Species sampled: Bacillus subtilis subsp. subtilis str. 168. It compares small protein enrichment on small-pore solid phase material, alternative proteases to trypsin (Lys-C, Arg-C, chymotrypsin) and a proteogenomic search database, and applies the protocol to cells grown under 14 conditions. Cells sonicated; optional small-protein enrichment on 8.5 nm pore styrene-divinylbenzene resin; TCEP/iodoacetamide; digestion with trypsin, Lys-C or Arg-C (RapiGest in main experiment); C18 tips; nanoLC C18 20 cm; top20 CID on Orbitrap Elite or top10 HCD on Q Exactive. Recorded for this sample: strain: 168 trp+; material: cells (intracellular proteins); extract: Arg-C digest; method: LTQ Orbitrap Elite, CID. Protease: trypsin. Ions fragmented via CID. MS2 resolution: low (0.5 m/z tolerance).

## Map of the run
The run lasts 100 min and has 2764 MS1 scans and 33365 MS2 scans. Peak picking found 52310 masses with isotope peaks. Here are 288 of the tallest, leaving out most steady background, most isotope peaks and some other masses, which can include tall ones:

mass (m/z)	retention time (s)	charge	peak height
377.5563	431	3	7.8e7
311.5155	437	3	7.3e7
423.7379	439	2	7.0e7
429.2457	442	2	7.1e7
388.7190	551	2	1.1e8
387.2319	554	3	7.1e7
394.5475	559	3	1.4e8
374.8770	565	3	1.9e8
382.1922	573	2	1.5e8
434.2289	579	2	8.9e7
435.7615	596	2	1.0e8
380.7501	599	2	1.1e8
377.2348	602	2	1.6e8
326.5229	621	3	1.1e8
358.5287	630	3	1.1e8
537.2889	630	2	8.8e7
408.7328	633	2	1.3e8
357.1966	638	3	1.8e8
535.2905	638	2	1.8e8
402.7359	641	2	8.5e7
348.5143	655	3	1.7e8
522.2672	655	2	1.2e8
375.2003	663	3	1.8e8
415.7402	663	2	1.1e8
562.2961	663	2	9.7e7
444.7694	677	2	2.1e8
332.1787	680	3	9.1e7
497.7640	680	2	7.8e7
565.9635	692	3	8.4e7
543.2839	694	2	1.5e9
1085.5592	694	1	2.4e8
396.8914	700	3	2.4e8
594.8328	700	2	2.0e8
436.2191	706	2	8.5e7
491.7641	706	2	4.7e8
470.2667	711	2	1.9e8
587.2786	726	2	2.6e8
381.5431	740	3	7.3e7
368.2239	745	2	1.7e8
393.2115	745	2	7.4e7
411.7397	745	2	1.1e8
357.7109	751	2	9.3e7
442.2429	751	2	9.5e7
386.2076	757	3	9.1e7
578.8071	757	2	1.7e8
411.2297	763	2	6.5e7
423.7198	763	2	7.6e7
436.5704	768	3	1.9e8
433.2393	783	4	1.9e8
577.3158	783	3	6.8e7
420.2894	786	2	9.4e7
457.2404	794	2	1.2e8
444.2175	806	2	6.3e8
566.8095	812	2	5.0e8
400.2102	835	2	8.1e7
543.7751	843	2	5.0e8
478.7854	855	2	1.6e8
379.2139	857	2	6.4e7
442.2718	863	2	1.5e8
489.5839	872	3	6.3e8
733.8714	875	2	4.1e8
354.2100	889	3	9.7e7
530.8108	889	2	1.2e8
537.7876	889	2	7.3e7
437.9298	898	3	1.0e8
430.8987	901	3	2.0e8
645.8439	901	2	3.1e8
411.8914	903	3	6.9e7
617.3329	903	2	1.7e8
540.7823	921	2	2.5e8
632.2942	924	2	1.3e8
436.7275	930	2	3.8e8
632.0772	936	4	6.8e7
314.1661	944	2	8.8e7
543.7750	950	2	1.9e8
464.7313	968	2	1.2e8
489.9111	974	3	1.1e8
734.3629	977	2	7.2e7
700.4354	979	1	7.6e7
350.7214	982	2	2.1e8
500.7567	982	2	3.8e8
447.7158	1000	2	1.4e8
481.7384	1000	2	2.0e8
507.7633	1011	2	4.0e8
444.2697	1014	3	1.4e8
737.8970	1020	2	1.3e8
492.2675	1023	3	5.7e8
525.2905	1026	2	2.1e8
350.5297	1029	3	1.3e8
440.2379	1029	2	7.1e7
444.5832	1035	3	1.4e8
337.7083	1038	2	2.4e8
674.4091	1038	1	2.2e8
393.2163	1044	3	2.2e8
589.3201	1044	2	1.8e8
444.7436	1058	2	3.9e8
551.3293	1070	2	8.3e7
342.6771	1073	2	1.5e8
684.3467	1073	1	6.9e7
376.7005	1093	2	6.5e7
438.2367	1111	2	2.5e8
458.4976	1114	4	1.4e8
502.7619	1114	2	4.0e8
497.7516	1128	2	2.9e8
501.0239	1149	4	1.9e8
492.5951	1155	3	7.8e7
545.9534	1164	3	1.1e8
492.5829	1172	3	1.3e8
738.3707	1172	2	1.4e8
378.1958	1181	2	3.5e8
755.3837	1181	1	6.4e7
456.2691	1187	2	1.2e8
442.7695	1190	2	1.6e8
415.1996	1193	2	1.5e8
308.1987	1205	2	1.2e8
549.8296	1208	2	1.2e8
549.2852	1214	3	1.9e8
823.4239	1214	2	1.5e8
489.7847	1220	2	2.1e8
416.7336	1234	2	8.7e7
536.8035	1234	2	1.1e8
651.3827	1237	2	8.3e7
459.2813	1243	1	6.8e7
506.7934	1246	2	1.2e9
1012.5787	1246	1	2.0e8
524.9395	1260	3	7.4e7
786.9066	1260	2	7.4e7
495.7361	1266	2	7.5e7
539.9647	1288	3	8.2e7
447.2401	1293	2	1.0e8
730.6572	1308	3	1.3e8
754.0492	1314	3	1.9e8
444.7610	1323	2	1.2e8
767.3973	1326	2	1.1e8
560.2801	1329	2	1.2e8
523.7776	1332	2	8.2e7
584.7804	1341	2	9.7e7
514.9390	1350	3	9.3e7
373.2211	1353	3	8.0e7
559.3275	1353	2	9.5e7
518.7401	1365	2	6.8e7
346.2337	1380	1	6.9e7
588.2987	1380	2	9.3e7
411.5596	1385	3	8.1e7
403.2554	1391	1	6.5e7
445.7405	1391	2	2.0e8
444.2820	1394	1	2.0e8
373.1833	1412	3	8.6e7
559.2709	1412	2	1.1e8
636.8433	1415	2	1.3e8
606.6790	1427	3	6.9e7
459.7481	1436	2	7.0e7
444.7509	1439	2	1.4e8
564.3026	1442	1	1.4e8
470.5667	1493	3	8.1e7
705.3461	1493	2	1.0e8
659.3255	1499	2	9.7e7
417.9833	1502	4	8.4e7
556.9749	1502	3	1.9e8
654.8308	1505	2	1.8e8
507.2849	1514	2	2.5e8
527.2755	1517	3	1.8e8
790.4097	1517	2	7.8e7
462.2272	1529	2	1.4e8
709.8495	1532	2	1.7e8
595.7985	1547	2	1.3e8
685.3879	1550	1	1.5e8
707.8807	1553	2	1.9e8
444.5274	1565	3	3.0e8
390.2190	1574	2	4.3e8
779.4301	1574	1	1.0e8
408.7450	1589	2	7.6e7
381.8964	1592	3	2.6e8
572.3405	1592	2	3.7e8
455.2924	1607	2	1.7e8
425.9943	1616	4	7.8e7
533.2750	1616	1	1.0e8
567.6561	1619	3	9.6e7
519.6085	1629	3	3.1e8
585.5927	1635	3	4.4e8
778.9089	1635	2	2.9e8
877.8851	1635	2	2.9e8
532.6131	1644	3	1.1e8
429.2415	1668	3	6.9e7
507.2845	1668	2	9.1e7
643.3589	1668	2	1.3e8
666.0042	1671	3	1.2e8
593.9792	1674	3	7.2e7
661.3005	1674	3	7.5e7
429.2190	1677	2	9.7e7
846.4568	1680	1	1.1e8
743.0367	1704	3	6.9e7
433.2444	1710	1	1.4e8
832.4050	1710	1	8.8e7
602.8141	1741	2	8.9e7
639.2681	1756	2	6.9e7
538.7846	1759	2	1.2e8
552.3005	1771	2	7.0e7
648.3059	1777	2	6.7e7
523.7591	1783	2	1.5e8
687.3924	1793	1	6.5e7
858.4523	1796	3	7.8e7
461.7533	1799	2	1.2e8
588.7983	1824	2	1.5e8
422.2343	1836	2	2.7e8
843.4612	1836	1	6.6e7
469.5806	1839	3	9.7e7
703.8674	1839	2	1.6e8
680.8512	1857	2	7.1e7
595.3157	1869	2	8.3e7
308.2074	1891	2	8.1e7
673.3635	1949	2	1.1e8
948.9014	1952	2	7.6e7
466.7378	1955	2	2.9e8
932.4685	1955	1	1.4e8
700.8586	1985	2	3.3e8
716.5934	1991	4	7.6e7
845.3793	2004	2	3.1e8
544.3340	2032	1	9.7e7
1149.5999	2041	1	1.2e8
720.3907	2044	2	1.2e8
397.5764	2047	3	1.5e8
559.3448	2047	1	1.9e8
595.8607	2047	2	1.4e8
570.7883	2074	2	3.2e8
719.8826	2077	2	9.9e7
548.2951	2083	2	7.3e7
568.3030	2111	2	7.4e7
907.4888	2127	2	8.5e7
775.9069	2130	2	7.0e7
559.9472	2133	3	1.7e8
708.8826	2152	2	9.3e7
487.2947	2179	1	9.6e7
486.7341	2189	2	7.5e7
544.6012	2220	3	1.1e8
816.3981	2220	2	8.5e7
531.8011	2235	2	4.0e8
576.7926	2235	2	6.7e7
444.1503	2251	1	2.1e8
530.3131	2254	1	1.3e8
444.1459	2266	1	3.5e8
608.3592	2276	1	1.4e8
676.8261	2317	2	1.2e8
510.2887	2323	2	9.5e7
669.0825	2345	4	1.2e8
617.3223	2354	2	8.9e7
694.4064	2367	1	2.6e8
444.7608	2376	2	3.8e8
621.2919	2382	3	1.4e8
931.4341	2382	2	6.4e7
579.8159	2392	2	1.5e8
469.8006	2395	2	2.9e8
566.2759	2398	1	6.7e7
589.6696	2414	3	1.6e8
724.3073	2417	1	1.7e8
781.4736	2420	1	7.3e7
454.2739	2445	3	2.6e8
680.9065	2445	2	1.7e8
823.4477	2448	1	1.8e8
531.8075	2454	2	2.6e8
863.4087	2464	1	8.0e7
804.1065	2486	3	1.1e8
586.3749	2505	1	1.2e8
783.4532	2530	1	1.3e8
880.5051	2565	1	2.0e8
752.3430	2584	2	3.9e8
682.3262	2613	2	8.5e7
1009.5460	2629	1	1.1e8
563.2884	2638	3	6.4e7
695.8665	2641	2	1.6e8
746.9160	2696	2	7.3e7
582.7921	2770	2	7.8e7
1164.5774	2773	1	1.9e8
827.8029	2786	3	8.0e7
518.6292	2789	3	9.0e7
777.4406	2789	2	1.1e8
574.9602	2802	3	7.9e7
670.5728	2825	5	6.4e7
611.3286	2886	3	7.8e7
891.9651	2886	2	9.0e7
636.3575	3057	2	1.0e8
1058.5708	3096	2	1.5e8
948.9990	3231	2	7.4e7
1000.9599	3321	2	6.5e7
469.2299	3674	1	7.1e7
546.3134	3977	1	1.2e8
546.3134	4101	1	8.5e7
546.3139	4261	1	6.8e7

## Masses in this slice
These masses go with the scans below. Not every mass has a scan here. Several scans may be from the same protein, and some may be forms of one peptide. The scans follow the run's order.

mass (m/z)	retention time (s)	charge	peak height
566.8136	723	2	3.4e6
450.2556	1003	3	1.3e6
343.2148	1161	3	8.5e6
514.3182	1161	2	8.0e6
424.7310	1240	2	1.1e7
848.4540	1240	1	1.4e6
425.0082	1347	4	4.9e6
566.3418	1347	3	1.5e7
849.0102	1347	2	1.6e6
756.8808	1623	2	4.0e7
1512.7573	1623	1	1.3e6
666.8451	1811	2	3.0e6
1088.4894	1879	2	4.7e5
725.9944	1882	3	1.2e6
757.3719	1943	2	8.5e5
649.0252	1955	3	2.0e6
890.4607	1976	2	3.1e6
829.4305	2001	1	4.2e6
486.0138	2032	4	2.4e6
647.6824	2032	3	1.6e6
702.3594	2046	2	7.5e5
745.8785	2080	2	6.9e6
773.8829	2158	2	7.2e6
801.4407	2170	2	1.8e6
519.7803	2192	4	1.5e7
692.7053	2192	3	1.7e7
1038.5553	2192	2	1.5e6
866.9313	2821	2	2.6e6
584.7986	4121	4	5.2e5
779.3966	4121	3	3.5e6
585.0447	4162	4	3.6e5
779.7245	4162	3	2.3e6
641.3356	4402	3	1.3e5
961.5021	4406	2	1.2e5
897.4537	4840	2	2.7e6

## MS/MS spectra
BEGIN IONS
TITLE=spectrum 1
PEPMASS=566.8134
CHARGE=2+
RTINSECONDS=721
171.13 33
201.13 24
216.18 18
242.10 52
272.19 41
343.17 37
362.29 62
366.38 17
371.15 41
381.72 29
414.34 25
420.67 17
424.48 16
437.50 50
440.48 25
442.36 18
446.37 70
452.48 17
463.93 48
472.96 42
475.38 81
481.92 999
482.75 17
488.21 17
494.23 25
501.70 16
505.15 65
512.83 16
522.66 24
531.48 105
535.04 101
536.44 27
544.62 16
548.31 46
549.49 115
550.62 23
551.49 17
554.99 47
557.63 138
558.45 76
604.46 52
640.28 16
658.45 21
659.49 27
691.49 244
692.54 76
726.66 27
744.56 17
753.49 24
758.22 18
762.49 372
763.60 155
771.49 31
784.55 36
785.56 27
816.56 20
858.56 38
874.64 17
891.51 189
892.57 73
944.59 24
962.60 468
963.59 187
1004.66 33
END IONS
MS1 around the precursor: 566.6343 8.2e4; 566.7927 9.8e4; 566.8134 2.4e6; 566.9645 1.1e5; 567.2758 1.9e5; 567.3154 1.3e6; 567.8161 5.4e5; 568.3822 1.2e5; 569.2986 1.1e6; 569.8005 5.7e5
Ranked matches: {"AVAEASELSKK": "99%"}
Protein: DNA-binding protein HU 1 (hbs, P08821)
Assigned peaks: 171.13 is b2, 242.10 is b3, 343.17 is a4, 362.29 is y3, 371.15 is b4, 414.34 is a5, 446.37 is y8 2+, 475.38 is y4, 481.92 is y9 2+, 531.48 is y10 2+, 557.63 is prec-H2O 2+, 604.46 is y5, 658.45 is b7, 691.49 is y6, 692.54 is y6 13C, 753.49 is b8-H2O, 762.49 is y7, 763.60 is y7 13C, 771.49 is b8, 858.56 is b9, 891.51 is y8, 892.57 is y8 13C, 944.59 is y9-H2O, 962.60 is y9, 963.59 is y9 13C

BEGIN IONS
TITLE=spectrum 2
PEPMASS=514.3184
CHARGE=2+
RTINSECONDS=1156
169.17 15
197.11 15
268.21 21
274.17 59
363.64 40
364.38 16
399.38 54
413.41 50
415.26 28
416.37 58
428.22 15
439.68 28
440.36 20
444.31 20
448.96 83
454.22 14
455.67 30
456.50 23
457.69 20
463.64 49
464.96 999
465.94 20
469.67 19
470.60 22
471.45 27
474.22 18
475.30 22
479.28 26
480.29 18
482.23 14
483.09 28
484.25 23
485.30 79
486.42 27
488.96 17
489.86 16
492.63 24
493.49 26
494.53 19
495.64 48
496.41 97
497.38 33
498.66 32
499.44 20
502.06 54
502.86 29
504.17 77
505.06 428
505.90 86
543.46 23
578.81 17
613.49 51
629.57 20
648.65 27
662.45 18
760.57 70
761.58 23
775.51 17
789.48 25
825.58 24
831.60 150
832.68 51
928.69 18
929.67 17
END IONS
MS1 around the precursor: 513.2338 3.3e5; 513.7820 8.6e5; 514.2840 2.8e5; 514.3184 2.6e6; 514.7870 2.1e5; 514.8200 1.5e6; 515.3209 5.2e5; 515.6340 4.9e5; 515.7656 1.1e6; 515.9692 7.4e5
Ranked matches: {"VPAFKPGKAL": "99%"}
Protein: DNA-binding protein HU 1 (hbs, P08821)
Assigned peaks: 268.21 is b3, 415.26 is b4, 416.37 is y8 2+, 448.96 is b9 2+, 464.96 is y9 2+, 485.30 is y5, 486.42 is y5 13C, 505.06 is prec-H2O 2+, 543.46 is b5, 613.49 is y6, 760.57 is y7, 761.58 is y7 13C, 825.58 is b8, 831.60 is y8, 832.68 is y8 13C

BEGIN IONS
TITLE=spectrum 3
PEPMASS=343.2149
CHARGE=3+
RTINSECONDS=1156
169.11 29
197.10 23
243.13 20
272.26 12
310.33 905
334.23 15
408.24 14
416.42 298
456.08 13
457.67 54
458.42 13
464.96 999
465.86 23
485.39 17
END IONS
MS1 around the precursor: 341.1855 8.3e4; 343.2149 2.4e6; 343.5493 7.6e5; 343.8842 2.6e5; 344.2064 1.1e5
Same neutral mass as scan 2, in a different charge state and at about the same time. The peaks in common include that scan's y5, y8 2+ and y9 2+.
Ranked matches: {"VPAFKPGKAL": "75%"}
Protein: DNA-binding protein HU 1 (hbs, P08821), if the peptide is right
Assigned peaks: 169.11 is a2, 197.10 is b2, 243.13 is y5 2+, 310.33 is y9 3+, 416.42 is y8 2+, 464.96 is y9 2+, 485.39 is y5

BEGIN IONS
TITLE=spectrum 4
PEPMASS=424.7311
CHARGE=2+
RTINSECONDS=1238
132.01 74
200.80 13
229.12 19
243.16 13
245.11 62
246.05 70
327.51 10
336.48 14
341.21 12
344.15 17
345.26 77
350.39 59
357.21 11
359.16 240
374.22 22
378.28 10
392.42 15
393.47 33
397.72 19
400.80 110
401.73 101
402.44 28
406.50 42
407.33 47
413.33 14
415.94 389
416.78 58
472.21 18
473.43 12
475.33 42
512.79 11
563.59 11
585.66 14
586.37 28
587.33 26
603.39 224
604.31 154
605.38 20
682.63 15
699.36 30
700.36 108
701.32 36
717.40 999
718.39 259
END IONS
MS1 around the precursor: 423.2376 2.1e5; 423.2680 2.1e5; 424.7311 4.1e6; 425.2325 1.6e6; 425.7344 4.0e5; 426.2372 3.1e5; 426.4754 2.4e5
Ranked matches: {"MNKTELI": "95%"}
Protein: DNA-binding protein HU 1 (hbs, P08821) (or a close relative)
Assigned peaks: 132.01 is y1, 245.11 is y2, 246.05 is b2, 359.16 is y6 2+ or b6 2+, 415.94 is prec-H2O 2+, 603.39 is y5, 604.31 is b5, 605.38 is b5 13C, 700.36 is b6-NH3 or y6-NH3, 717.40 is y6, 718.39 is y6 13C

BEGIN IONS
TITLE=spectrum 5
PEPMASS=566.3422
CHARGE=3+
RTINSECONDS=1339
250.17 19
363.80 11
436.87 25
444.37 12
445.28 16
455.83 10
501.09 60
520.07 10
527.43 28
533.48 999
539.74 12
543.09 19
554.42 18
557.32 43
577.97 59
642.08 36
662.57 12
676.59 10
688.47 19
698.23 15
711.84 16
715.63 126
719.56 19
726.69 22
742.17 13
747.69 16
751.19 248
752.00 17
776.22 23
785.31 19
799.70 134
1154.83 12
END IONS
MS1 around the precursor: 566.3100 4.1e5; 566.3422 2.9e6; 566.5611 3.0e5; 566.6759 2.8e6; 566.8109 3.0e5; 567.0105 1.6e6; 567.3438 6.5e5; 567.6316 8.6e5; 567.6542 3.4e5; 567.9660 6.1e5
Ranked matches: {"VPAFKPGKALKDAVAGK": "99%"}
Protein: DNA-binding protein HU 1 (hbs, P08821)
Assigned peaks: 436.87 is y9 2+, 527.43 is y16-H2O 3+, 533.48 is y16 3+, 577.97 is y12 2+, 642.08 is y13 2+, 715.63 is y14 2+, 751.19 is y15 2+, 776.22 is b16 2+, 799.70 is y16 2+

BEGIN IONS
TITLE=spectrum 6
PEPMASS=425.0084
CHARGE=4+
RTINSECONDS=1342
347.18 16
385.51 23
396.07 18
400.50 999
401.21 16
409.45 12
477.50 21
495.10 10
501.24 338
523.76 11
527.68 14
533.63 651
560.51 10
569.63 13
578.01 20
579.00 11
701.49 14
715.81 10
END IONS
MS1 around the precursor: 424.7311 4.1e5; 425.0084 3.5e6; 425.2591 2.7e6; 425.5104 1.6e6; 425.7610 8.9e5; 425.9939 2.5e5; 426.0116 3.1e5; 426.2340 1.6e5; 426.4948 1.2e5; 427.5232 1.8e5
Ranked matches: {"VPAFKPGKALKDAVAGK": "90%"}
Protein: DNA-binding protein HU 1 (hbs, P08821)
Assigned peaks: 385.51 is y12 3+, 477.50 is y14 3+, 501.24 is y10 2+ or y15 3+, 533.63 is y16 3+

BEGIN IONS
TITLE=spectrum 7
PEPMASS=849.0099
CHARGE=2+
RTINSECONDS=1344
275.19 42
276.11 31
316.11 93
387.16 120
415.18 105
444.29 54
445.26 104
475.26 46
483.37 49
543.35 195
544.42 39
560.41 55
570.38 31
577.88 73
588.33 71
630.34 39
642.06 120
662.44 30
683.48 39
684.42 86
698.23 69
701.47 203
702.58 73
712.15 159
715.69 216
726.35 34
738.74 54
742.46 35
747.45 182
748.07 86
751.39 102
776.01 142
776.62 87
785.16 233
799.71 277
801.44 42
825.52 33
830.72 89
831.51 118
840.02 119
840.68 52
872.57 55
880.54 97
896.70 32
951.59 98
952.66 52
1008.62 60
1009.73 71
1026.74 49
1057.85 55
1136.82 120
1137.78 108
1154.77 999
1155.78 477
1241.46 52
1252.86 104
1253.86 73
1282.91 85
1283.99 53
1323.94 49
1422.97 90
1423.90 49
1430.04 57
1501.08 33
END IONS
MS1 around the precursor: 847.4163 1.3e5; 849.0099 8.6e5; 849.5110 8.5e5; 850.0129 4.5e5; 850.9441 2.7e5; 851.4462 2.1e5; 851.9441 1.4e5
Same neutral mass as scan 5, in a different charge state and at about the same time. Recurring here: scan 5's b16 2+, y12 2+, y13 2+, y14 2+, y15 2+ and y16 2+.
Ranked matches: {"VPAFKPGKALKDAVAGK": "99%"}
Protein: DNA-binding protein HU 1 (hbs, P08821)
Assigned peaks: 275.19 is y3, 387.16 is a4, 415.18 is b4, 445.26 is y5, 543.35 is b5, 544.42 is b5 13C, 560.41 is y6, 577.88 is y12 2+, 642.06 is y13 2+, 712.15 is b14 2+, 715.69 is y14 2+, 747.45 is b15 2+, 751.39 is y15 2+, 776.01 is b16 2+, 799.71 is y16 2+, 801.44 is y8, 825.52 is b8, 840.02 is prec-H2O 2+, 872.57 is y9, 896.70 is b9, 1009.73 is b10, 1057.85 is y11, 1136.82 is y12-H2O, 1154.77 is y12, 1155.78 is y12 13C, 1252.86 is b12, 1253.86 is b12 13C, 1282.91 is y13, 1283.99 is y13 13C, 1323.94 is b13, 1422.97 is b14, 1423.90 is b14 13C, 1430.04 is y14, 1501.08 is y15

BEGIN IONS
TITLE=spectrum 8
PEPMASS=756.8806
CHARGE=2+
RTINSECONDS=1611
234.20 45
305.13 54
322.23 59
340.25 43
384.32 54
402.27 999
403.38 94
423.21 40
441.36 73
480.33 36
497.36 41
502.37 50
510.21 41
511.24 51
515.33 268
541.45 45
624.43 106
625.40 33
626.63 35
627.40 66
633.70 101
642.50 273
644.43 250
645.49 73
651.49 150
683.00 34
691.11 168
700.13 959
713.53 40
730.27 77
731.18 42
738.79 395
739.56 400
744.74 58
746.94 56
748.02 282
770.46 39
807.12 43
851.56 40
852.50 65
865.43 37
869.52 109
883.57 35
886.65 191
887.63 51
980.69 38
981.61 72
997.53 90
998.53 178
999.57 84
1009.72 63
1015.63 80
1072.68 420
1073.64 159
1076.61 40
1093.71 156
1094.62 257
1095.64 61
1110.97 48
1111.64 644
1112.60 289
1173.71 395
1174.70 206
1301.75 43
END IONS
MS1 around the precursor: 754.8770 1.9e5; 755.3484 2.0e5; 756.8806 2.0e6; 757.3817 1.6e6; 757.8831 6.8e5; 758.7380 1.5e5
Ranked matches: {"NPQTGEEIEIPASK": "99%"}
Protein: DNA-binding protein HU 1 (hbs, P08821)
Assigned peaks: 234.20 is y2, 305.13 is y3, 322.23 is b3-H2O, 340.25 is b3, 384.32 is y4-H2O, 402.27 is y4, 403.38 is y4 13C, 423.21 is b4-H2O, 441.36 is b4, 480.33 is b5-H2O, 497.36 is y5-H2O, 515.33 is y5, 642.50 is y12-H2O 2+, 644.43 is y6, 645.49 is y6 13C, 651.49 is y12 2+, 691.11 is y13-H2O 2+, 700.13 is y13 2+, 748.02 is prec-H2O 2+, 851.56 is b8-H2O, 852.50 is b8-NH3, 869.52 is b8, 886.65 is y8, 887.63 is y8 13C, 981.61 is b9-NH3, 997.53 is y9-H2O, 998.53 is b9, 999.57 is b9 13C, 1015.63 is y9, 1072.68 is y10, 1073.64 is y10 13C, 1093.71 is b10-H2O, 1094.62 is b10-NH3, 1095.64 is b10-NH3 13C, 1111.64 is b10, 1112.60 is b10 13C, 1173.71 is y11, 1174.70 is y11 13C, 1301.75 is y12

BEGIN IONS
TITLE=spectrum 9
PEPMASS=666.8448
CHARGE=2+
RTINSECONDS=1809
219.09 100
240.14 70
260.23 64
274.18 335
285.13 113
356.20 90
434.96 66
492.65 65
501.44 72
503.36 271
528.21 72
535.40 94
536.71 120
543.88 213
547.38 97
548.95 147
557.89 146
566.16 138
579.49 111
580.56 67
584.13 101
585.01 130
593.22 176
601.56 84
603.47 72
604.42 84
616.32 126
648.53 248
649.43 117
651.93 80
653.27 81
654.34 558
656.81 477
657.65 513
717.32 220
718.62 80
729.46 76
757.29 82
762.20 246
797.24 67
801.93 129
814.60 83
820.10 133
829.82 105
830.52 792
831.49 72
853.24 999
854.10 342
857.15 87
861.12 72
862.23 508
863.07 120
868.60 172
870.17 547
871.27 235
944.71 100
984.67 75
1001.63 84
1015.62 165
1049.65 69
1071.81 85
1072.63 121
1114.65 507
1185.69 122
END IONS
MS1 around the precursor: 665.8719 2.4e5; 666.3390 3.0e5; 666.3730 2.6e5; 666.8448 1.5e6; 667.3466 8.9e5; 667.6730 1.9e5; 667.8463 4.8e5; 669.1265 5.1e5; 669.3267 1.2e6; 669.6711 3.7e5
Relative to scan 4, this peptide measures about 484.23 Da heavier. Recurring here: that scan's b5. Shifted by that mass: scan 4's y1 to 616.32 (y6 here), y2 to 729.46 (y7 here).
Ranked matches: {"MNKTELINAVAE": "99%"}
Protein: DNA-binding protein HU 1 (hbs, P08821)
Assigned peaks: 219.09 is y2, 356.20 is b3-H2O, 503.36 is y5, 557.89 is b10 2+, 601.56 is y11 2+, 604.42 is b5, 616.32 is y6, 657.65 is prec-H2O 2+, 717.32 is b6, 729.46 is y7, 830.52 is b7, 831.49 is b7 13C, 1015.62 is b9, 1114.65 is b10, 1185.69 is b11

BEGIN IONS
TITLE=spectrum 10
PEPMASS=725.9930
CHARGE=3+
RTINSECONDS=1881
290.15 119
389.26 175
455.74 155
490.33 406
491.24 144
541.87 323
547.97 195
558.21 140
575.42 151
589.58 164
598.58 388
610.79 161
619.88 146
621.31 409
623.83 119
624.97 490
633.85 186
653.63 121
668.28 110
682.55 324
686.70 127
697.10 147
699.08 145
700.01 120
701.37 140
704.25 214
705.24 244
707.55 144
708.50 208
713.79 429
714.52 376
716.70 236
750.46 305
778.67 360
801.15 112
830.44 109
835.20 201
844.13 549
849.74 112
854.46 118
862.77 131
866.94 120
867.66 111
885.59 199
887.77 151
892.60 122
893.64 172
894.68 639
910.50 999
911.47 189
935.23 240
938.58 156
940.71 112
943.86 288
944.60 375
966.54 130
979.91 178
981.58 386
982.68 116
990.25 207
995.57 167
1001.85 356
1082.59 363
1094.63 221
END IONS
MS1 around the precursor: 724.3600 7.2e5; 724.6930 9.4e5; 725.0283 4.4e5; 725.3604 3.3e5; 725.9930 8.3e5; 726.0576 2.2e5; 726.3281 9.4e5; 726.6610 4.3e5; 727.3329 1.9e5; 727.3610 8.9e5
Ranked matches: {"KEEGPYYAGVTAC(+57.02)EMTVDR": "99%"}
Protein: Uncharacterized protein YwhD (ywhD, P70996)
Assigned peaks: 290.15 is y2, 389.26 is y3, 455.74 is y7 2+, 490.33 is y4, 491.24 is y4 13C, 541.87 is y9 2+, 547.97 is b10 2+, 589.58 is b11-H2O 2+, 598.58 is b11 2+, 619.88 is y11 2+, 621.31 is y5, 624.97 is b12-H2O 2+, 633.85 is b12 2+, 713.79 is b13 2+, 750.46 is y6, 778.67 is b14 2+, 844.13 is b15 2+, 866.94 is y15 2+, 885.59 is b16-H2O 2+, 894.68 is b16 2+, 910.50 is y7, 911.47 is y7 13C, 938.58 is b8, 981.58 is y8, 982.68 is y8 13C, 995.57 is b9, 1001.85 is b18 2+, 1082.59 is y9, 1094.63 is b10

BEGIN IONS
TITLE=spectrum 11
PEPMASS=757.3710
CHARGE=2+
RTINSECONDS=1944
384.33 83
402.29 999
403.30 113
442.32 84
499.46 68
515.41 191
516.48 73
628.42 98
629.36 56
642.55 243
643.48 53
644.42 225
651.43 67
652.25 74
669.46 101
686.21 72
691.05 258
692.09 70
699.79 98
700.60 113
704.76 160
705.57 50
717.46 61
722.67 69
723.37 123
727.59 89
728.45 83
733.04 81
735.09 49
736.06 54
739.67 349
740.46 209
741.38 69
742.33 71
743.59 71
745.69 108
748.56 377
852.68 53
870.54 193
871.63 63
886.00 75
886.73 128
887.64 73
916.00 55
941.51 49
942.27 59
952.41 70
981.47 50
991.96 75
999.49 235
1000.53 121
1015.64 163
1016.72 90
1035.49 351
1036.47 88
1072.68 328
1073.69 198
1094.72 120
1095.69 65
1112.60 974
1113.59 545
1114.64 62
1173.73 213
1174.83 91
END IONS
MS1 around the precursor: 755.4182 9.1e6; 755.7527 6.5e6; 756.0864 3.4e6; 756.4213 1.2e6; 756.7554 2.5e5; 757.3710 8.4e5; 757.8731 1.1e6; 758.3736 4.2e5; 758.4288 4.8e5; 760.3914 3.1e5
Against scan 8, this peptide measures about 0.98 Da heavier. Shared peaks include that scan's y4, y5, y6, y9, y10, y11 and y12 2+.
Ranked matches: {"N(+0.98)PQTGEEIEIPASK": "90%", "NPQ(+0.98)TGEEIEIPASK": "10%"}
Positional isomers that this scan does not fully resolve.
Protein: DNA-binding protein HU 1 (hbs, P08821)
Assigned peaks (first sequence): 384.33 is y4-H2O, 402.29 is y4, 403.30 is y4 13C, 442.32 is b4, 515.41 is y5, 516.48 is y5 13C, 628.42 is b6, 642.55 is y12-H2O 2+, 644.42 is y6, 651.43 is y12 2+, 691.05 is y13-H2O 2+, 748.56 is prec-H2O 2+, 870.54 is b8, 871.63 is b8 13C, 981.47 is b9-H2O, 999.49 is b9, 1000.53 is b9 13C, 1015.64 is y9, 1016.72 is y9 13C, 1072.68 is y10, 1073.69 is y10 13C, 1112.60 is b10, 1113.59 is b10 13C, 1173.73 is y11, 1174.83 is y11 13C

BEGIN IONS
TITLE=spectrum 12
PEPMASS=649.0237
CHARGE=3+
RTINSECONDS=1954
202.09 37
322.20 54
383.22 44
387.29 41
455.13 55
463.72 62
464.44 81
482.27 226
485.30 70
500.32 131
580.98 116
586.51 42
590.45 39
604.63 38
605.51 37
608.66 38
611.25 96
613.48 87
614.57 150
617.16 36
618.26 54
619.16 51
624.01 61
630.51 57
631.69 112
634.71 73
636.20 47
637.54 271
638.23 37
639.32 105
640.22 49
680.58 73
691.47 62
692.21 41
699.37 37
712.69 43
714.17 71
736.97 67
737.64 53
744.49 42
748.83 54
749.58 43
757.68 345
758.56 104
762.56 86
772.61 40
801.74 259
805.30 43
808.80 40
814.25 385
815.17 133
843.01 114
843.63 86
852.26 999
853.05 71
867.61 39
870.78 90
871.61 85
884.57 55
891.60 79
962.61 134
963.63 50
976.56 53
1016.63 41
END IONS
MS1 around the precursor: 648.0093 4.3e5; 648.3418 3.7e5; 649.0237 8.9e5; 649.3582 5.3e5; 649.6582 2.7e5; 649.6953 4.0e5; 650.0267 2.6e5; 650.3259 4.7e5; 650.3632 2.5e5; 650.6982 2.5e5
Relative to scan 1, the neutral mass is about 812.44 Da heavier. The peaks in common include scan 1's y5, y6, y7, y8 and y9. Moved by the same mass, divided by the ion's charge: that scan's y8 2+ to 852.26 (y16 2+ here).
Ranked matches: {"NKTELINAVAEASELSKK": "99%"}
Protein: DNA-binding protein HU 1 (hbs, P08821)
Assigned peaks: 604.63 is y5, 611.25 is y17 3+, 624.01 is y12 2+, 680.58 is y13 2+, 691.47 is y6, 699.37 is b6, 736.97 is y14 2+, 744.49 is y7-H2O, 762.56 is y7, 801.74 is y15 2+, 843.01 is y16-H2O 2+, 852.26 is y16 2+, 867.61 is b8-NH3, 884.57 is b8, 891.60 is y8, 962.61 is y9, 963.63 is y9 13C

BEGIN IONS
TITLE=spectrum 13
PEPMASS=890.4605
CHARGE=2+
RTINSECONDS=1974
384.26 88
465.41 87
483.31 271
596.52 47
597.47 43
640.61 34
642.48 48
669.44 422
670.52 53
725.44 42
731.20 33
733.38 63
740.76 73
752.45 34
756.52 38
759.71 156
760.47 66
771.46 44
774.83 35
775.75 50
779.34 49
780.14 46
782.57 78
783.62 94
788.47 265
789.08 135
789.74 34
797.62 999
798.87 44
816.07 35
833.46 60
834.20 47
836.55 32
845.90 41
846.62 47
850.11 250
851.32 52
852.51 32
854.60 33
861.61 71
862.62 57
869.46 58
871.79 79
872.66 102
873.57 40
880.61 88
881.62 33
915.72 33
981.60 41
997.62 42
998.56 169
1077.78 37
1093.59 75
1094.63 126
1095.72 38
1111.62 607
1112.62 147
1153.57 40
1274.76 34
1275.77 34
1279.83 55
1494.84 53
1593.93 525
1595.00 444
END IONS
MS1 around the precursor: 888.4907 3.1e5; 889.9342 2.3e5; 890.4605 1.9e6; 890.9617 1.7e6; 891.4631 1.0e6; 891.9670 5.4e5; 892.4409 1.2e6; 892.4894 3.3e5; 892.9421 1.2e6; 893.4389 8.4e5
Relative to scan 8, this peptide measures about 267.16 Da heavier. Shared peaks include that scan's b8, b9 and b10. Moved by the same mass: that scan's y4 to 669.44 (y7 here), y5 to 782.57 (y8 here).
Ranked matches: {"NPQTGEEIEIPASKVPA": "99%"}
Protein: DNA-binding protein HU 1 (hbs, P08821)
Assigned peaks: 483.31 is y5-H2O, 669.44 is y7, 756.52 is b7, 782.57 is y8, 788.47 is b15-H2O 2+, 797.62 is b15 2+, 869.46 is b8, 981.60 is b9-NH3, 998.56 is b9, 1093.59 is b10-H2O, 1094.63 is b10-NH3, 1095.72 is b10-NH3 13C, 1111.62 is b10, 1112.62 is b10 13C, 1279.83 is b12, 1494.84 is b14, 1593.93 is b15, 1595.00 is b15 13C

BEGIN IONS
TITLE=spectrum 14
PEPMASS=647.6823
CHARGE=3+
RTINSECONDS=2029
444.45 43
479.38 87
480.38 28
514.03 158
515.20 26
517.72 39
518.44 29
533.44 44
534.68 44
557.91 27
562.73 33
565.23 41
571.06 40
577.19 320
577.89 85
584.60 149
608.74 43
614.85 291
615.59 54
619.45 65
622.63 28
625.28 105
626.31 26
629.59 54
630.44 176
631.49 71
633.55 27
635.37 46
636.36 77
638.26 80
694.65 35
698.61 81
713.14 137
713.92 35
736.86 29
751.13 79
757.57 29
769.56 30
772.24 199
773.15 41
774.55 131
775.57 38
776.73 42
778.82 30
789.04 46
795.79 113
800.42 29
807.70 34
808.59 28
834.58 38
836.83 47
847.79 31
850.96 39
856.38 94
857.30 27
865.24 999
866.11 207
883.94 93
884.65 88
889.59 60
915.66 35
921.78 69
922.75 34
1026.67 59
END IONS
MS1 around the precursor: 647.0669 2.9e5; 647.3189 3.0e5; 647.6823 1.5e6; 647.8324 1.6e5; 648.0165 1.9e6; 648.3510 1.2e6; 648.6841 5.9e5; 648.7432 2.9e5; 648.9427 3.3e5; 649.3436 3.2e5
Ranked matches: {"VLGEFLKKHDQGLWDR": "99%"}
Protein: Uncharacterized protein YwhD (ywhD, P70996)
Assigned peaks: 514.03 is y8 2+, 577.19 is y14 3+, 577.89 is y9 2+, 584.60 is b10 2+, 614.85 is y15 3+, 698.61 is y11 2+, 772.24 is y12 2+, 774.55 is y6, 775.57 is y6 13C, 865.24 is y14 2+, 883.94 is b15 2+, 915.66 is b8

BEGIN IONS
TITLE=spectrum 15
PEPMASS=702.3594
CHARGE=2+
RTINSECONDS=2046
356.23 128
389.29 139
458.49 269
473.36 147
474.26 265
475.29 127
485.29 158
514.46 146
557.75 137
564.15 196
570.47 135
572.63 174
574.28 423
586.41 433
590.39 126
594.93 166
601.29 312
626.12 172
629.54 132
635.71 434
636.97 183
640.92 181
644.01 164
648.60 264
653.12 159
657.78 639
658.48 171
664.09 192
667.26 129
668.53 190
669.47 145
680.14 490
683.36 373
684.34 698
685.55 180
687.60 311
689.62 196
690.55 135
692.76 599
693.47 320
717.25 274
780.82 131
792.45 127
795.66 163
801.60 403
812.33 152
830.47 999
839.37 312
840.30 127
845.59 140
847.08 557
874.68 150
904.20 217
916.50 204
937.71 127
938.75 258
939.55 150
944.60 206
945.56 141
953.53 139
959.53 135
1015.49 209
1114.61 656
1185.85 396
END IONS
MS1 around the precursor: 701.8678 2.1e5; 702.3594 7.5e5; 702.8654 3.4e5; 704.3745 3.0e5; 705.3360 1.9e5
Compared with scan 9, the neutral mass is about 71.03 Da heavier. The peaks in common include scan 9's b6, b7, b9, b10 and b11. Shifted by that mass, divided by the ion's charge: that scan's y5 to 574.28 (y6 here), y6 to 687.60 (y7 here), y11 2+ to 636.97 (y12 2+ here).
Ranked matches: {"MNKTELINAVAEA": "99%"}
Protein: DNA-binding protein HU 1 (hbs, P08821)
Assigned peaks: 356.23 is b3-H2O, 389.29 is y4, 574.28 is y6, 586.41 is b5-H2O, 636.97 is y12 2+, 687.60 is y7, 693.47 is prec-H2O 2+, 717.25 is b6, 830.47 is b7, 944.60 is b8, 945.56 is b8 13C, 1015.49 is b9, 1114.61 is b10, 1185.85 is b11

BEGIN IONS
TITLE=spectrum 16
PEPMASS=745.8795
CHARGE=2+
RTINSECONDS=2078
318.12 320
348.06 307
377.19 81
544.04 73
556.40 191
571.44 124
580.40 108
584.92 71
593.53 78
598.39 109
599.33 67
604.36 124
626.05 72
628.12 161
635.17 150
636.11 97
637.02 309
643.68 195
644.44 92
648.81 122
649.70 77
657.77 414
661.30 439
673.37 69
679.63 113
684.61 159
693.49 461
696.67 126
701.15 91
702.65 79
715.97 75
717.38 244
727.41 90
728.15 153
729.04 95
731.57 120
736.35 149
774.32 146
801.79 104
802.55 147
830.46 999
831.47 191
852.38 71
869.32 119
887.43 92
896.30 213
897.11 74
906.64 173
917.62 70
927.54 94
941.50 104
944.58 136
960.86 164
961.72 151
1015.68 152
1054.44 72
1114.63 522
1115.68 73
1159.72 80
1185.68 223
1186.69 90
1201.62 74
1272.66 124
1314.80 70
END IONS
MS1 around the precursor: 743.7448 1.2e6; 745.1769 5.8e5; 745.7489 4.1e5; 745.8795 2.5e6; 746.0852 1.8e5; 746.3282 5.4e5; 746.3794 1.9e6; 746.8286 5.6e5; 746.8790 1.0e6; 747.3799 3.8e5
Relative to scan 15, the neutral mass is about 87.04 Da heavier. The peaks in common include that scan's b6, b7, b8, b9, b10 and b11. Moved by the same mass: that scan's y6 to 661.30 (y7 here), y7 to 774.32 (y8 here).
Ranked matches: {"MNKTELINAVAEAS": "99%"}
Protein: DNA-binding protein HU 1 (hbs, P08821)
Assigned peaks: 377.19 is y4, 593.53 is b11 2+, 604.36 is b5, 657.77 is b12 2+, 661.30 is y7, 693.49 is b13 2+, 717.38 is b6, 774.32 is y8, 830.46 is b7, 831.47 is b7 13C, 887.43 is y9, 927.54 is b8-NH3, 944.58 is b8, 1015.68 is b9, 1114.63 is b10, 1115.68 is b10 13C, 1185.68 is b11, 1186.69 is b11 13C, 1314.80 is b12

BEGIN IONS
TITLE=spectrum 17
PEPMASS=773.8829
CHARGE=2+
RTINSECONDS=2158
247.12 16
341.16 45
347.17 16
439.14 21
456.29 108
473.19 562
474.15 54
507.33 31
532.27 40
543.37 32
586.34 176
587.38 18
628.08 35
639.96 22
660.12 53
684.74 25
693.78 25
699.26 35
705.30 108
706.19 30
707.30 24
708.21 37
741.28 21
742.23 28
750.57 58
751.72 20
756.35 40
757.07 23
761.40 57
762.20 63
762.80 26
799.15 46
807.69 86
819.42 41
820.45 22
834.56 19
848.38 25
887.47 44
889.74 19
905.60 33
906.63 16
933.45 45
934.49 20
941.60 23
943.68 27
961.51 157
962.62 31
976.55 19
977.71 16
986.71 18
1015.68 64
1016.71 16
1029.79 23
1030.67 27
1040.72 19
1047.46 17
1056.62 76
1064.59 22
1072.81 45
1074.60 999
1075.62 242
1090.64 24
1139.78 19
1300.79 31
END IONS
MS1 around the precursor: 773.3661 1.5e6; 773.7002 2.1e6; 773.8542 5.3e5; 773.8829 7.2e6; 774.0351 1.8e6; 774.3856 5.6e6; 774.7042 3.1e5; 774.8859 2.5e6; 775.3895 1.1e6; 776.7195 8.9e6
Ranked matches: {"SSDELKTSLLPENN": "99%"}
Protein: Uncharacterized protein YwhD (ywhD, P70996)
Assigned peaks: 247.12 is y2, 456.29 is y4-NH3, 473.19 is y4, 474.15 is y4 13C, 532.27 is b5, 586.34 is y5, 587.38 is y5 13C, 761.40 is b7, 848.38 is b8, 887.47 is y8, 961.51 is b9, 962.62 is b9 13C, 1015.68 is y9, 1016.71 is y9 13C, 1056.62 is b10-H2O, 1074.60 is b10, 1075.62 is b10 13C, 1300.79 is b12

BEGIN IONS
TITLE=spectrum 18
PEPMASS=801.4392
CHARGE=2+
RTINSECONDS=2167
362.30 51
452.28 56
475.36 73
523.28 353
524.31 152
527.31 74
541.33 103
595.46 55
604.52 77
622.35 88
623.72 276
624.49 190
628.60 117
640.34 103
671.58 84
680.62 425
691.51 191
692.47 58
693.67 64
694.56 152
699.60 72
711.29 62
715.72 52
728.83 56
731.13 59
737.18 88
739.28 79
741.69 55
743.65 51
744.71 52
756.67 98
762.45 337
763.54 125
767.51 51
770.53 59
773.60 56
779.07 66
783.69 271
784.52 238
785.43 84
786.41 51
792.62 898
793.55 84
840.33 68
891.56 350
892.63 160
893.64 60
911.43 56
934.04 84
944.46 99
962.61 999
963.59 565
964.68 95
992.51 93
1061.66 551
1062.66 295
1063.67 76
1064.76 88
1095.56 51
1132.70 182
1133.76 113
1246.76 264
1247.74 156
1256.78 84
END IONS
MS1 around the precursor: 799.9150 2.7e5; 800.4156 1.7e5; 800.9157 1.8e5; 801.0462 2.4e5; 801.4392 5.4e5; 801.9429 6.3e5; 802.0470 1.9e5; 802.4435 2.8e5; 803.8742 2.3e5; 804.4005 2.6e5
Relative to scan 12, this peptide measures about 343.19 Da lighter. Recurring here: that scan's y5, y6, y7, y8, y9, y13 2+ and y14 2+. Shifted by that mass: that scan's b8 to 541.33 (b5 here).
Ranked matches: {"ELINAVAEASELSKK": "99%"}
Protein: DNA-binding protein HU 1 (hbs, P08821)
Assigned peaks: 362.30 is y3, 452.28 is b4-H2O, 475.36 is y4, 523.28 is b5-H2O, 541.33 is b5, 604.52 is y5, 622.35 is b6-H2O, 640.34 is b6, 671.58 is y13-H2O 2+, 680.62 is y13 2+, 691.51 is y6, 692.47 is y6 13C, 737.18 is y14 2+, 762.45 is y7, 763.54 is y7 13C, 792.62 is prec-H2O 2+, 891.56 is y8, 892.63 is y8 13C, 911.43 is b9, 962.61 is y9, 963.59 is y9 13C, 1061.66 is y10, 1062.66 is y10 13C, 1132.70 is y11, 1133.76 is y11 13C, 1246.76 is y12, 1247.74 is y12 13C

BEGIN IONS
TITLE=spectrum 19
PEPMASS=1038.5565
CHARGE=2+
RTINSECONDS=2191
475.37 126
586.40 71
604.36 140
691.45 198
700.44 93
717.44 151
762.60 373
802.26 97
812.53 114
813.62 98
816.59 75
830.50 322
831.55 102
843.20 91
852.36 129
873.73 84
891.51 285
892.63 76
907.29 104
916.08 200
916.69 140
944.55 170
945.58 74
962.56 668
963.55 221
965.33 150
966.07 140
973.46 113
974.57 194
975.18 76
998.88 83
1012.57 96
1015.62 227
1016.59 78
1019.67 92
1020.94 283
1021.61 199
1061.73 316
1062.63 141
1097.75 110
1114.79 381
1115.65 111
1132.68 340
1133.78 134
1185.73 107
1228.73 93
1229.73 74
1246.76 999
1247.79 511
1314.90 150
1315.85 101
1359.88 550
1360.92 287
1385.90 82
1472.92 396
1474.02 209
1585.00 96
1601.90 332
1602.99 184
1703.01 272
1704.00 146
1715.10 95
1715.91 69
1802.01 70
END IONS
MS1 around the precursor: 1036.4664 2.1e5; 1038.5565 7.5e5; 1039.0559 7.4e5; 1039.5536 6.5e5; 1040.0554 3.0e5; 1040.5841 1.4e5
Against scan 12, the neutral mass is about 131.05 Da heavier. Recurring here: that scan's y6, y7, y8 and y9. Moved by the same mass: that scan's b6 to 830.50 (b7 here), b8 to 1015.62 (b9 here).
Ranked matches: {"MNKTELINAVAEASELSKK": "99%"}
Protein: DNA-binding protein HU 1 (hbs, P08821)
Assigned peaks: 475.37 is y4 or b4, 604.36 is b5 or y5, 691.45 is y6, 700.44 is b6-NH3, 717.44 is b6, 762.60 is y7, 812.53 is b7-H2O, 830.50 is b7, 831.55 is b7 13C, 843.20 is y16-H2O 2+, 891.51 is y8, 892.63 is y8 13C, 907.29 is y17-H2O 2+, 916.08 is y17 2+, 944.55 is b8, 962.56 is y9, 963.55 is y9 13C, 1015.62 is b9, 1016.59 is b9 13C, 1061.73 is y10, 1062.63 is y10 13C, 1097.75 is b10-NH3, 1114.79 is b10, 1132.68 is y11, 1133.78 is y11 13C, 1185.73 is b11, 1228.73 is y12-H2O, 1246.76 is y12, 1247.79 is y12 13C, 1314.90 is b12, 1315.85 is b12 13C, 1359.88 is y13, 1360.92 is y13 13C, 1385.90 is b13, 1472.92 is y14, 1474.02 is y14 13C, 1601.90 is y15 or b15, 1703.01 is y16, 1704.00 is y16 13C, 1715.10 is b16, 1715.91 is b16 13C, 1802.01 is b17

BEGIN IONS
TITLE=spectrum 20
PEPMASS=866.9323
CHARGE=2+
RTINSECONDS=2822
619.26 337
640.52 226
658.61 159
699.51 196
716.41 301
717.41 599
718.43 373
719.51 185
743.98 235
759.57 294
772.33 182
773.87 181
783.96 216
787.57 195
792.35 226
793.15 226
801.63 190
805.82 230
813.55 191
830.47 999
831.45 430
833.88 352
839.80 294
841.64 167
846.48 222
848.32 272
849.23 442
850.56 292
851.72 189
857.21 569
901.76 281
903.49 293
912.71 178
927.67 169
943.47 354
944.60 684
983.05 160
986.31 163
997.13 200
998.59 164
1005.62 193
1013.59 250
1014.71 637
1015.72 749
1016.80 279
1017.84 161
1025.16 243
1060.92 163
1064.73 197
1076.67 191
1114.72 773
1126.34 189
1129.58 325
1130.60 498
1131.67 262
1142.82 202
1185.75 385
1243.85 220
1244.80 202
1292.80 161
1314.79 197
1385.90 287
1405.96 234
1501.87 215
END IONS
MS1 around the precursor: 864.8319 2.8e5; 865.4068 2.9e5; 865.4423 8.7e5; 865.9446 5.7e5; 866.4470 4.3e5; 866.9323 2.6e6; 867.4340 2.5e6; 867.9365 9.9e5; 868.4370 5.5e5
Relative to scan 16, the neutral mass is about 242.11 Da heavier. Recurring here: scan 16's b6, b7, b8, b9, b10, b11 and b12. Moved by the same mass: that scan's y4 to 619.26 (y6 here), y7 to 903.49 (y9 here), y9 to 1129.58 (y11 here).
Ranked matches: {"MNKTELINAVAEASEL": "99%"}
Protein: DNA-binding protein HU 1 (hbs, P08821)
Assigned peaks: 619.26 is y6, 699.51 is b6-H2O, 717.41 is b6, 801.63 is y15 2+ or b15 2+, 813.55 is b7-NH3, 830.47 is b7, 831.45 is b7 13C, 903.49 is y9, 944.60 is b8, 998.59 is b9-NH3 or y10-H2O, 1015.72 is b9, 1016.80 is b9 13C, 1114.72 is b10, 1129.58 is y11, 1185.75 is b11, 1314.79 is b12, 1385.90 is b13

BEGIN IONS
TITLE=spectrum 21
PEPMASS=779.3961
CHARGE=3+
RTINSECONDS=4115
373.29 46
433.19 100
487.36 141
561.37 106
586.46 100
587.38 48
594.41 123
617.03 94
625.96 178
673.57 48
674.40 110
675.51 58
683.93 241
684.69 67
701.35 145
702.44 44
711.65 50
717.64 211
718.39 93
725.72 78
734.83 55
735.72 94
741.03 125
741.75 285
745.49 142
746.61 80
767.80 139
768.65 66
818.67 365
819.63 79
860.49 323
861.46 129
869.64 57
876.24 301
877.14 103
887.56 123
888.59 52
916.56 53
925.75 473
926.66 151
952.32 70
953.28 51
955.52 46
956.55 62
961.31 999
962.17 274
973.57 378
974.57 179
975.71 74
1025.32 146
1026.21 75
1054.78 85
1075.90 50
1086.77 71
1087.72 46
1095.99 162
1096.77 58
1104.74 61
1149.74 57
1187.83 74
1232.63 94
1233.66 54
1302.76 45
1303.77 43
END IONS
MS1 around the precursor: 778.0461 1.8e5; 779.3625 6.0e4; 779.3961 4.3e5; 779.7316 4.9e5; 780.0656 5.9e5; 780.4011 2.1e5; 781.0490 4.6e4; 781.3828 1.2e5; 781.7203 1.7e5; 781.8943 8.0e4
Ranked matches: {"DATKAVDSVFDTILDALKNGDK": "99%"}
Protein: DNA-binding protein HU 1 (hbs, P08821)
Assigned peaks: 373.29 is y7 2+, 433.19 is y4, 487.36 is b5 or y9 2+, 561.37 is y5, 586.46 is b6, 587.38 is b6 13C, 594.41 is y11 2+, 617.03 is b12-H2O 2+, 625.96 is b12 2+, 674.40 is y6, 675.51 is y6 13C, 683.93 is y19 3+, 701.35 is b7, 702.44 is b7 13C, 717.64 is y20 3+, 745.49 is y7, 746.61 is y7 13C, 818.67 is y15 2+, 860.49 is y8, 861.46 is y8 13C, 876.24 is y16 2+, 887.56 is b9, 916.56 is y17-H2O 2+, 925.75 is y17 2+, 955.52 is y9-H2O, 956.55 is y9-NH3, 961.31 is y18 2+, 973.57 is y9, 974.57 is y9 13C, 1025.32 is y19 2+, 1075.90 is y20 2+, 1095.99 is b21 2+, 1149.74 is b11, 1187.83 is y11, 1232.63 is b12-H2O, 1302.76 is y12, 1303.77 is y12 13C

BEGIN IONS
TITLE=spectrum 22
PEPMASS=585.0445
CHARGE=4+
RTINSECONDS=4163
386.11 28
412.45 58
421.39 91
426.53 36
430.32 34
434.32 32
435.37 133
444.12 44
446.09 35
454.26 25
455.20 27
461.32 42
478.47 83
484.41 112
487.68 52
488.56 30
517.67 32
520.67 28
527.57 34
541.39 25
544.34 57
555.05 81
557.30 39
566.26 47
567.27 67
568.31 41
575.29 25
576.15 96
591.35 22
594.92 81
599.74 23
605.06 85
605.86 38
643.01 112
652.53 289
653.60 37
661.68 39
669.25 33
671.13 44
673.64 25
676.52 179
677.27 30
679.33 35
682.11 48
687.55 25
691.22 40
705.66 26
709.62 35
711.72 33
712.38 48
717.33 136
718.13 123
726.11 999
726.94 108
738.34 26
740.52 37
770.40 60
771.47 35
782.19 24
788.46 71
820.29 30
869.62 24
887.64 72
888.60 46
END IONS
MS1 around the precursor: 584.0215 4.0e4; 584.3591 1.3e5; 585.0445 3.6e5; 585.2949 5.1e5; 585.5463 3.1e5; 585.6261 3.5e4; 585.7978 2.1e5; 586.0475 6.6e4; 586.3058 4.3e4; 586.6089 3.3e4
Ranked matches: {"DATKAVDSVFDTILDALKN(+0.98)GDK": "90%"}
Protein: DNA-binding protein HU 1 (hbs, P08821)
Assigned peaks: 434.32 is y4, 484.41 is y13 3+, 594.92 is y11 2+, 652.53 is y12 2+, 726.11 is y13 2+, 788.46 is b8, 887.64 is b9

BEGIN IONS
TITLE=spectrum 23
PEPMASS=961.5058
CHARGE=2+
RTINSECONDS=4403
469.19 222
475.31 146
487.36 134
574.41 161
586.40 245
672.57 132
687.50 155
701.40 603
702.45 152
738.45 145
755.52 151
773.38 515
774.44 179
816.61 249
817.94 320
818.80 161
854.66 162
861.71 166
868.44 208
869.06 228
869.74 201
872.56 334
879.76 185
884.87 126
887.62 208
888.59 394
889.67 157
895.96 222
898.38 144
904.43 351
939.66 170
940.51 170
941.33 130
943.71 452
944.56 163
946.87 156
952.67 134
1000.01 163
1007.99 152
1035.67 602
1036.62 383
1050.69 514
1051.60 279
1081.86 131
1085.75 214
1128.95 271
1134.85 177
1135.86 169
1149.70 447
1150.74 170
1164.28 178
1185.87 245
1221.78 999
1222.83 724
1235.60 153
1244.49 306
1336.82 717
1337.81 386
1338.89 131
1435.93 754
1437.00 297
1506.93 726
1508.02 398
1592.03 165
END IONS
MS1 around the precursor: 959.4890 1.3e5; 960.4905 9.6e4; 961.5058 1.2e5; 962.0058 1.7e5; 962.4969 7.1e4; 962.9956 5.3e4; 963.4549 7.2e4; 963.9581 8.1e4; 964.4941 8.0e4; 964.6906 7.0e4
Compared with scan 21, the neutral mass is about 414.17 Da lighter. Recurring here: that scan's b6, b7, b9 and b11. Shifted by that mass, divided by the ion's charge: that scan's y11 to 773.38 (y7 here), y12 to 888.59 (y8 here), y19 2+ to 817.94 (y15 2+ here).
Ranked matches: {"DATKAVDSVFDTILDALK": "99%"}
Protein: DNA-binding protein HU 1 (hbs, P08821)
Assigned peaks: 487.36 is b5, 586.40 is b6, 672.57 is y6, 701.40 is b7, 702.45 is b7 13C, 755.52 is y7-H2O, 773.38 is y7, 774.44 is y7 13C, 817.94 is y15 2+, 887.62 is b9, 888.59 is y8, 889.67 is y8 13C, 904.43 is y17 2+, 952.67 is prec-H2O 2+, 1035.67 is y9, 1036.62 is y9 13C, 1134.85 is y10, 1149.70 is b11, 1150.74 is b11 13C, 1221.78 is y11, 1222.83 is y11 13C, 1336.82 is y12, 1337.81 is y12 13C, 1435.93 is y13, 1437.00 is y13 13C, 1506.93 is y14, 1508.02 is y14 13C

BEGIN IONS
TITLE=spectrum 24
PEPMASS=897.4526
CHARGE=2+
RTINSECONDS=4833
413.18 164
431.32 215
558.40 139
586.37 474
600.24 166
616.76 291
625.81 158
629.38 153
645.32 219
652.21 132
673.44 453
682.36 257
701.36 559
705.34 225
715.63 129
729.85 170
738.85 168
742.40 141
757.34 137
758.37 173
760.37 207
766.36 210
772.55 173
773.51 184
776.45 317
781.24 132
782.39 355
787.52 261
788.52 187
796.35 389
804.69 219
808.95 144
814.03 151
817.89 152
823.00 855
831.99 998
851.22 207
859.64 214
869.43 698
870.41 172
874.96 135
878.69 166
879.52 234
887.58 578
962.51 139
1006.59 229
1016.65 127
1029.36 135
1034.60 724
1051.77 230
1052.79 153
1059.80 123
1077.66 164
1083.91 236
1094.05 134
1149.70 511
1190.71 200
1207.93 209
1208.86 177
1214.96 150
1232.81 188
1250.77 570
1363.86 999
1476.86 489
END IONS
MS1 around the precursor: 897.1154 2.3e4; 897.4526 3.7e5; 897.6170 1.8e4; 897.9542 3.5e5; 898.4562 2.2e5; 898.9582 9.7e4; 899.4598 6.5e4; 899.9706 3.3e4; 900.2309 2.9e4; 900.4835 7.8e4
Compared with scan 23, this peptide measures about 128.11 Da lighter. Shared peaks include that scan's b6, b7, b9 and b11. Shifted by that mass: that scan's y7 to 645.32 (y6 here), y8 to 760.37 (y7 here), y10 to 1006.59 (y9 here).
Ranked matches: {"DATKAVDSVFDTILDAL": "99%"}
Protein: DNA-binding protein HU 1 (hbs, P08821)
Assigned peaks: 431.32 is y4, 558.40 is a6, 586.37 is b6, 645.32 is y6, 673.44 is a7 or b13-H2O 2+, 701.36 is b7, 742.40 is y7-H2O, 760.37 is y7, 804.69 is y15 2+, 831.99 is b16 2+, 869.43 is b9-H2O, 870.41 is b9-H2O 13C, 887.58 is b9, 1006.59 is y9, 1016.65 is b10-H2O, 1034.60 is b10, 1149.70 is b11, 1190.71 is y11-H2O, 1232.81 is b12-H2O, 1250.77 is b12, 1363.86 is b13, 1476.86 is b14

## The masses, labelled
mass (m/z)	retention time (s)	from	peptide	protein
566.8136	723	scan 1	AVAEASELSKK	hbs
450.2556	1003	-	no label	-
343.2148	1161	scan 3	VPAFKPGKAL (uncertain)	hbs, if the peptide is right
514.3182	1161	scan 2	VPAFKPGKAL	hbs
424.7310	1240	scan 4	MNKTELI	hbs (or a close relative)
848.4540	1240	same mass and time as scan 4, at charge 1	MNKTELI	hbs (or a close relative)
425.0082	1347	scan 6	VPAFKPGKALKDAVAGK	hbs
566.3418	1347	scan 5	VPAFKPGKALKDAVAGK	hbs
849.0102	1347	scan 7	VPAFKPGKALKDAVAGK	hbs
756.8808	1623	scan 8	NPQTGEEIEIPASK	hbs
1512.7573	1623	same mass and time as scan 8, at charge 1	NPQTGEEIEIPASK	hbs
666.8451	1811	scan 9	MNKTELINAVAE	hbs
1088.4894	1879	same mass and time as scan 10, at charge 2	KEEGPYYAGVTAC(+57.02)EMTVDR	ywhD
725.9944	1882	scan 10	KEEGPYYAGVTAC(+57.02)EMTVDR	ywhD
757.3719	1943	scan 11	N(+0.98)PQTGEEIEIPASK (site uncertain)	hbs
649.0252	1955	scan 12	NKTELINAVAEASELSKK	hbs
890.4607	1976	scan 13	NPQTGEEIEIPASKVPA	hbs
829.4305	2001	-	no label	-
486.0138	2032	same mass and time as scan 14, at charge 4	VLGEFLKKHDQGLWDR	ywhD
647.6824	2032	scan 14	VLGEFLKKHDQGLWDR	ywhD
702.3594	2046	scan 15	MNKTELINAVAEA	hbs
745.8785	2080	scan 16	MNKTELINAVAEAS	hbs
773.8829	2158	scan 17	SSDELKTSLLPENN	ywhD
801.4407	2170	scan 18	ELINAVAEASELSKK	hbs
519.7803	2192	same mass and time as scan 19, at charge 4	MNKTELINAVAEASELSKK	hbs
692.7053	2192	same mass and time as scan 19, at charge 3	MNKTELINAVAEASELSKK	hbs
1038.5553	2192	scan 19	MNKTELINAVAEASELSKK	hbs
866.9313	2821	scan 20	MNKTELINAVAEASEL	hbs
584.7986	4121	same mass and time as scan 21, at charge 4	DATKAVDSVFDTILDALKNGDK	hbs
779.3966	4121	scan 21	DATKAVDSVFDTILDALKNGDK	hbs
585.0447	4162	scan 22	DATKAVDSVFDTILDALKN(+0.98)GDK	hbs
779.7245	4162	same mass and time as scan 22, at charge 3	DATKAVDSVFDTILDALKN(+0.98)GDK	hbs
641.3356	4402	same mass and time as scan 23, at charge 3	DATKAVDSVFDTILDALK	hbs
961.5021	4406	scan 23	DATKAVDSVFDTILDALK	hbs
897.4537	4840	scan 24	DATKAVDSVFDTILDAL	hbs

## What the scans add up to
- Scans 1, 2, 4, 5, 6, 7, 8, 9, 11, 12, 13, 15, 16, 18, 19, 20, 21, 22, 23 and 24: 16 peptides of DNA-binding protein HU 1 (hbs, P08821). These scans cover residues 1-41 and 62-92 of its 92 residues. 1 of the peptides could also come from a close relative. Scan 3 may belong here too.
- Scans 10, 14 and 17: 3 peptides of Uncharacterized protein YwhD (ywhD, P70996). These scans cover residues 89-107 and 143-172 of its 172 residues.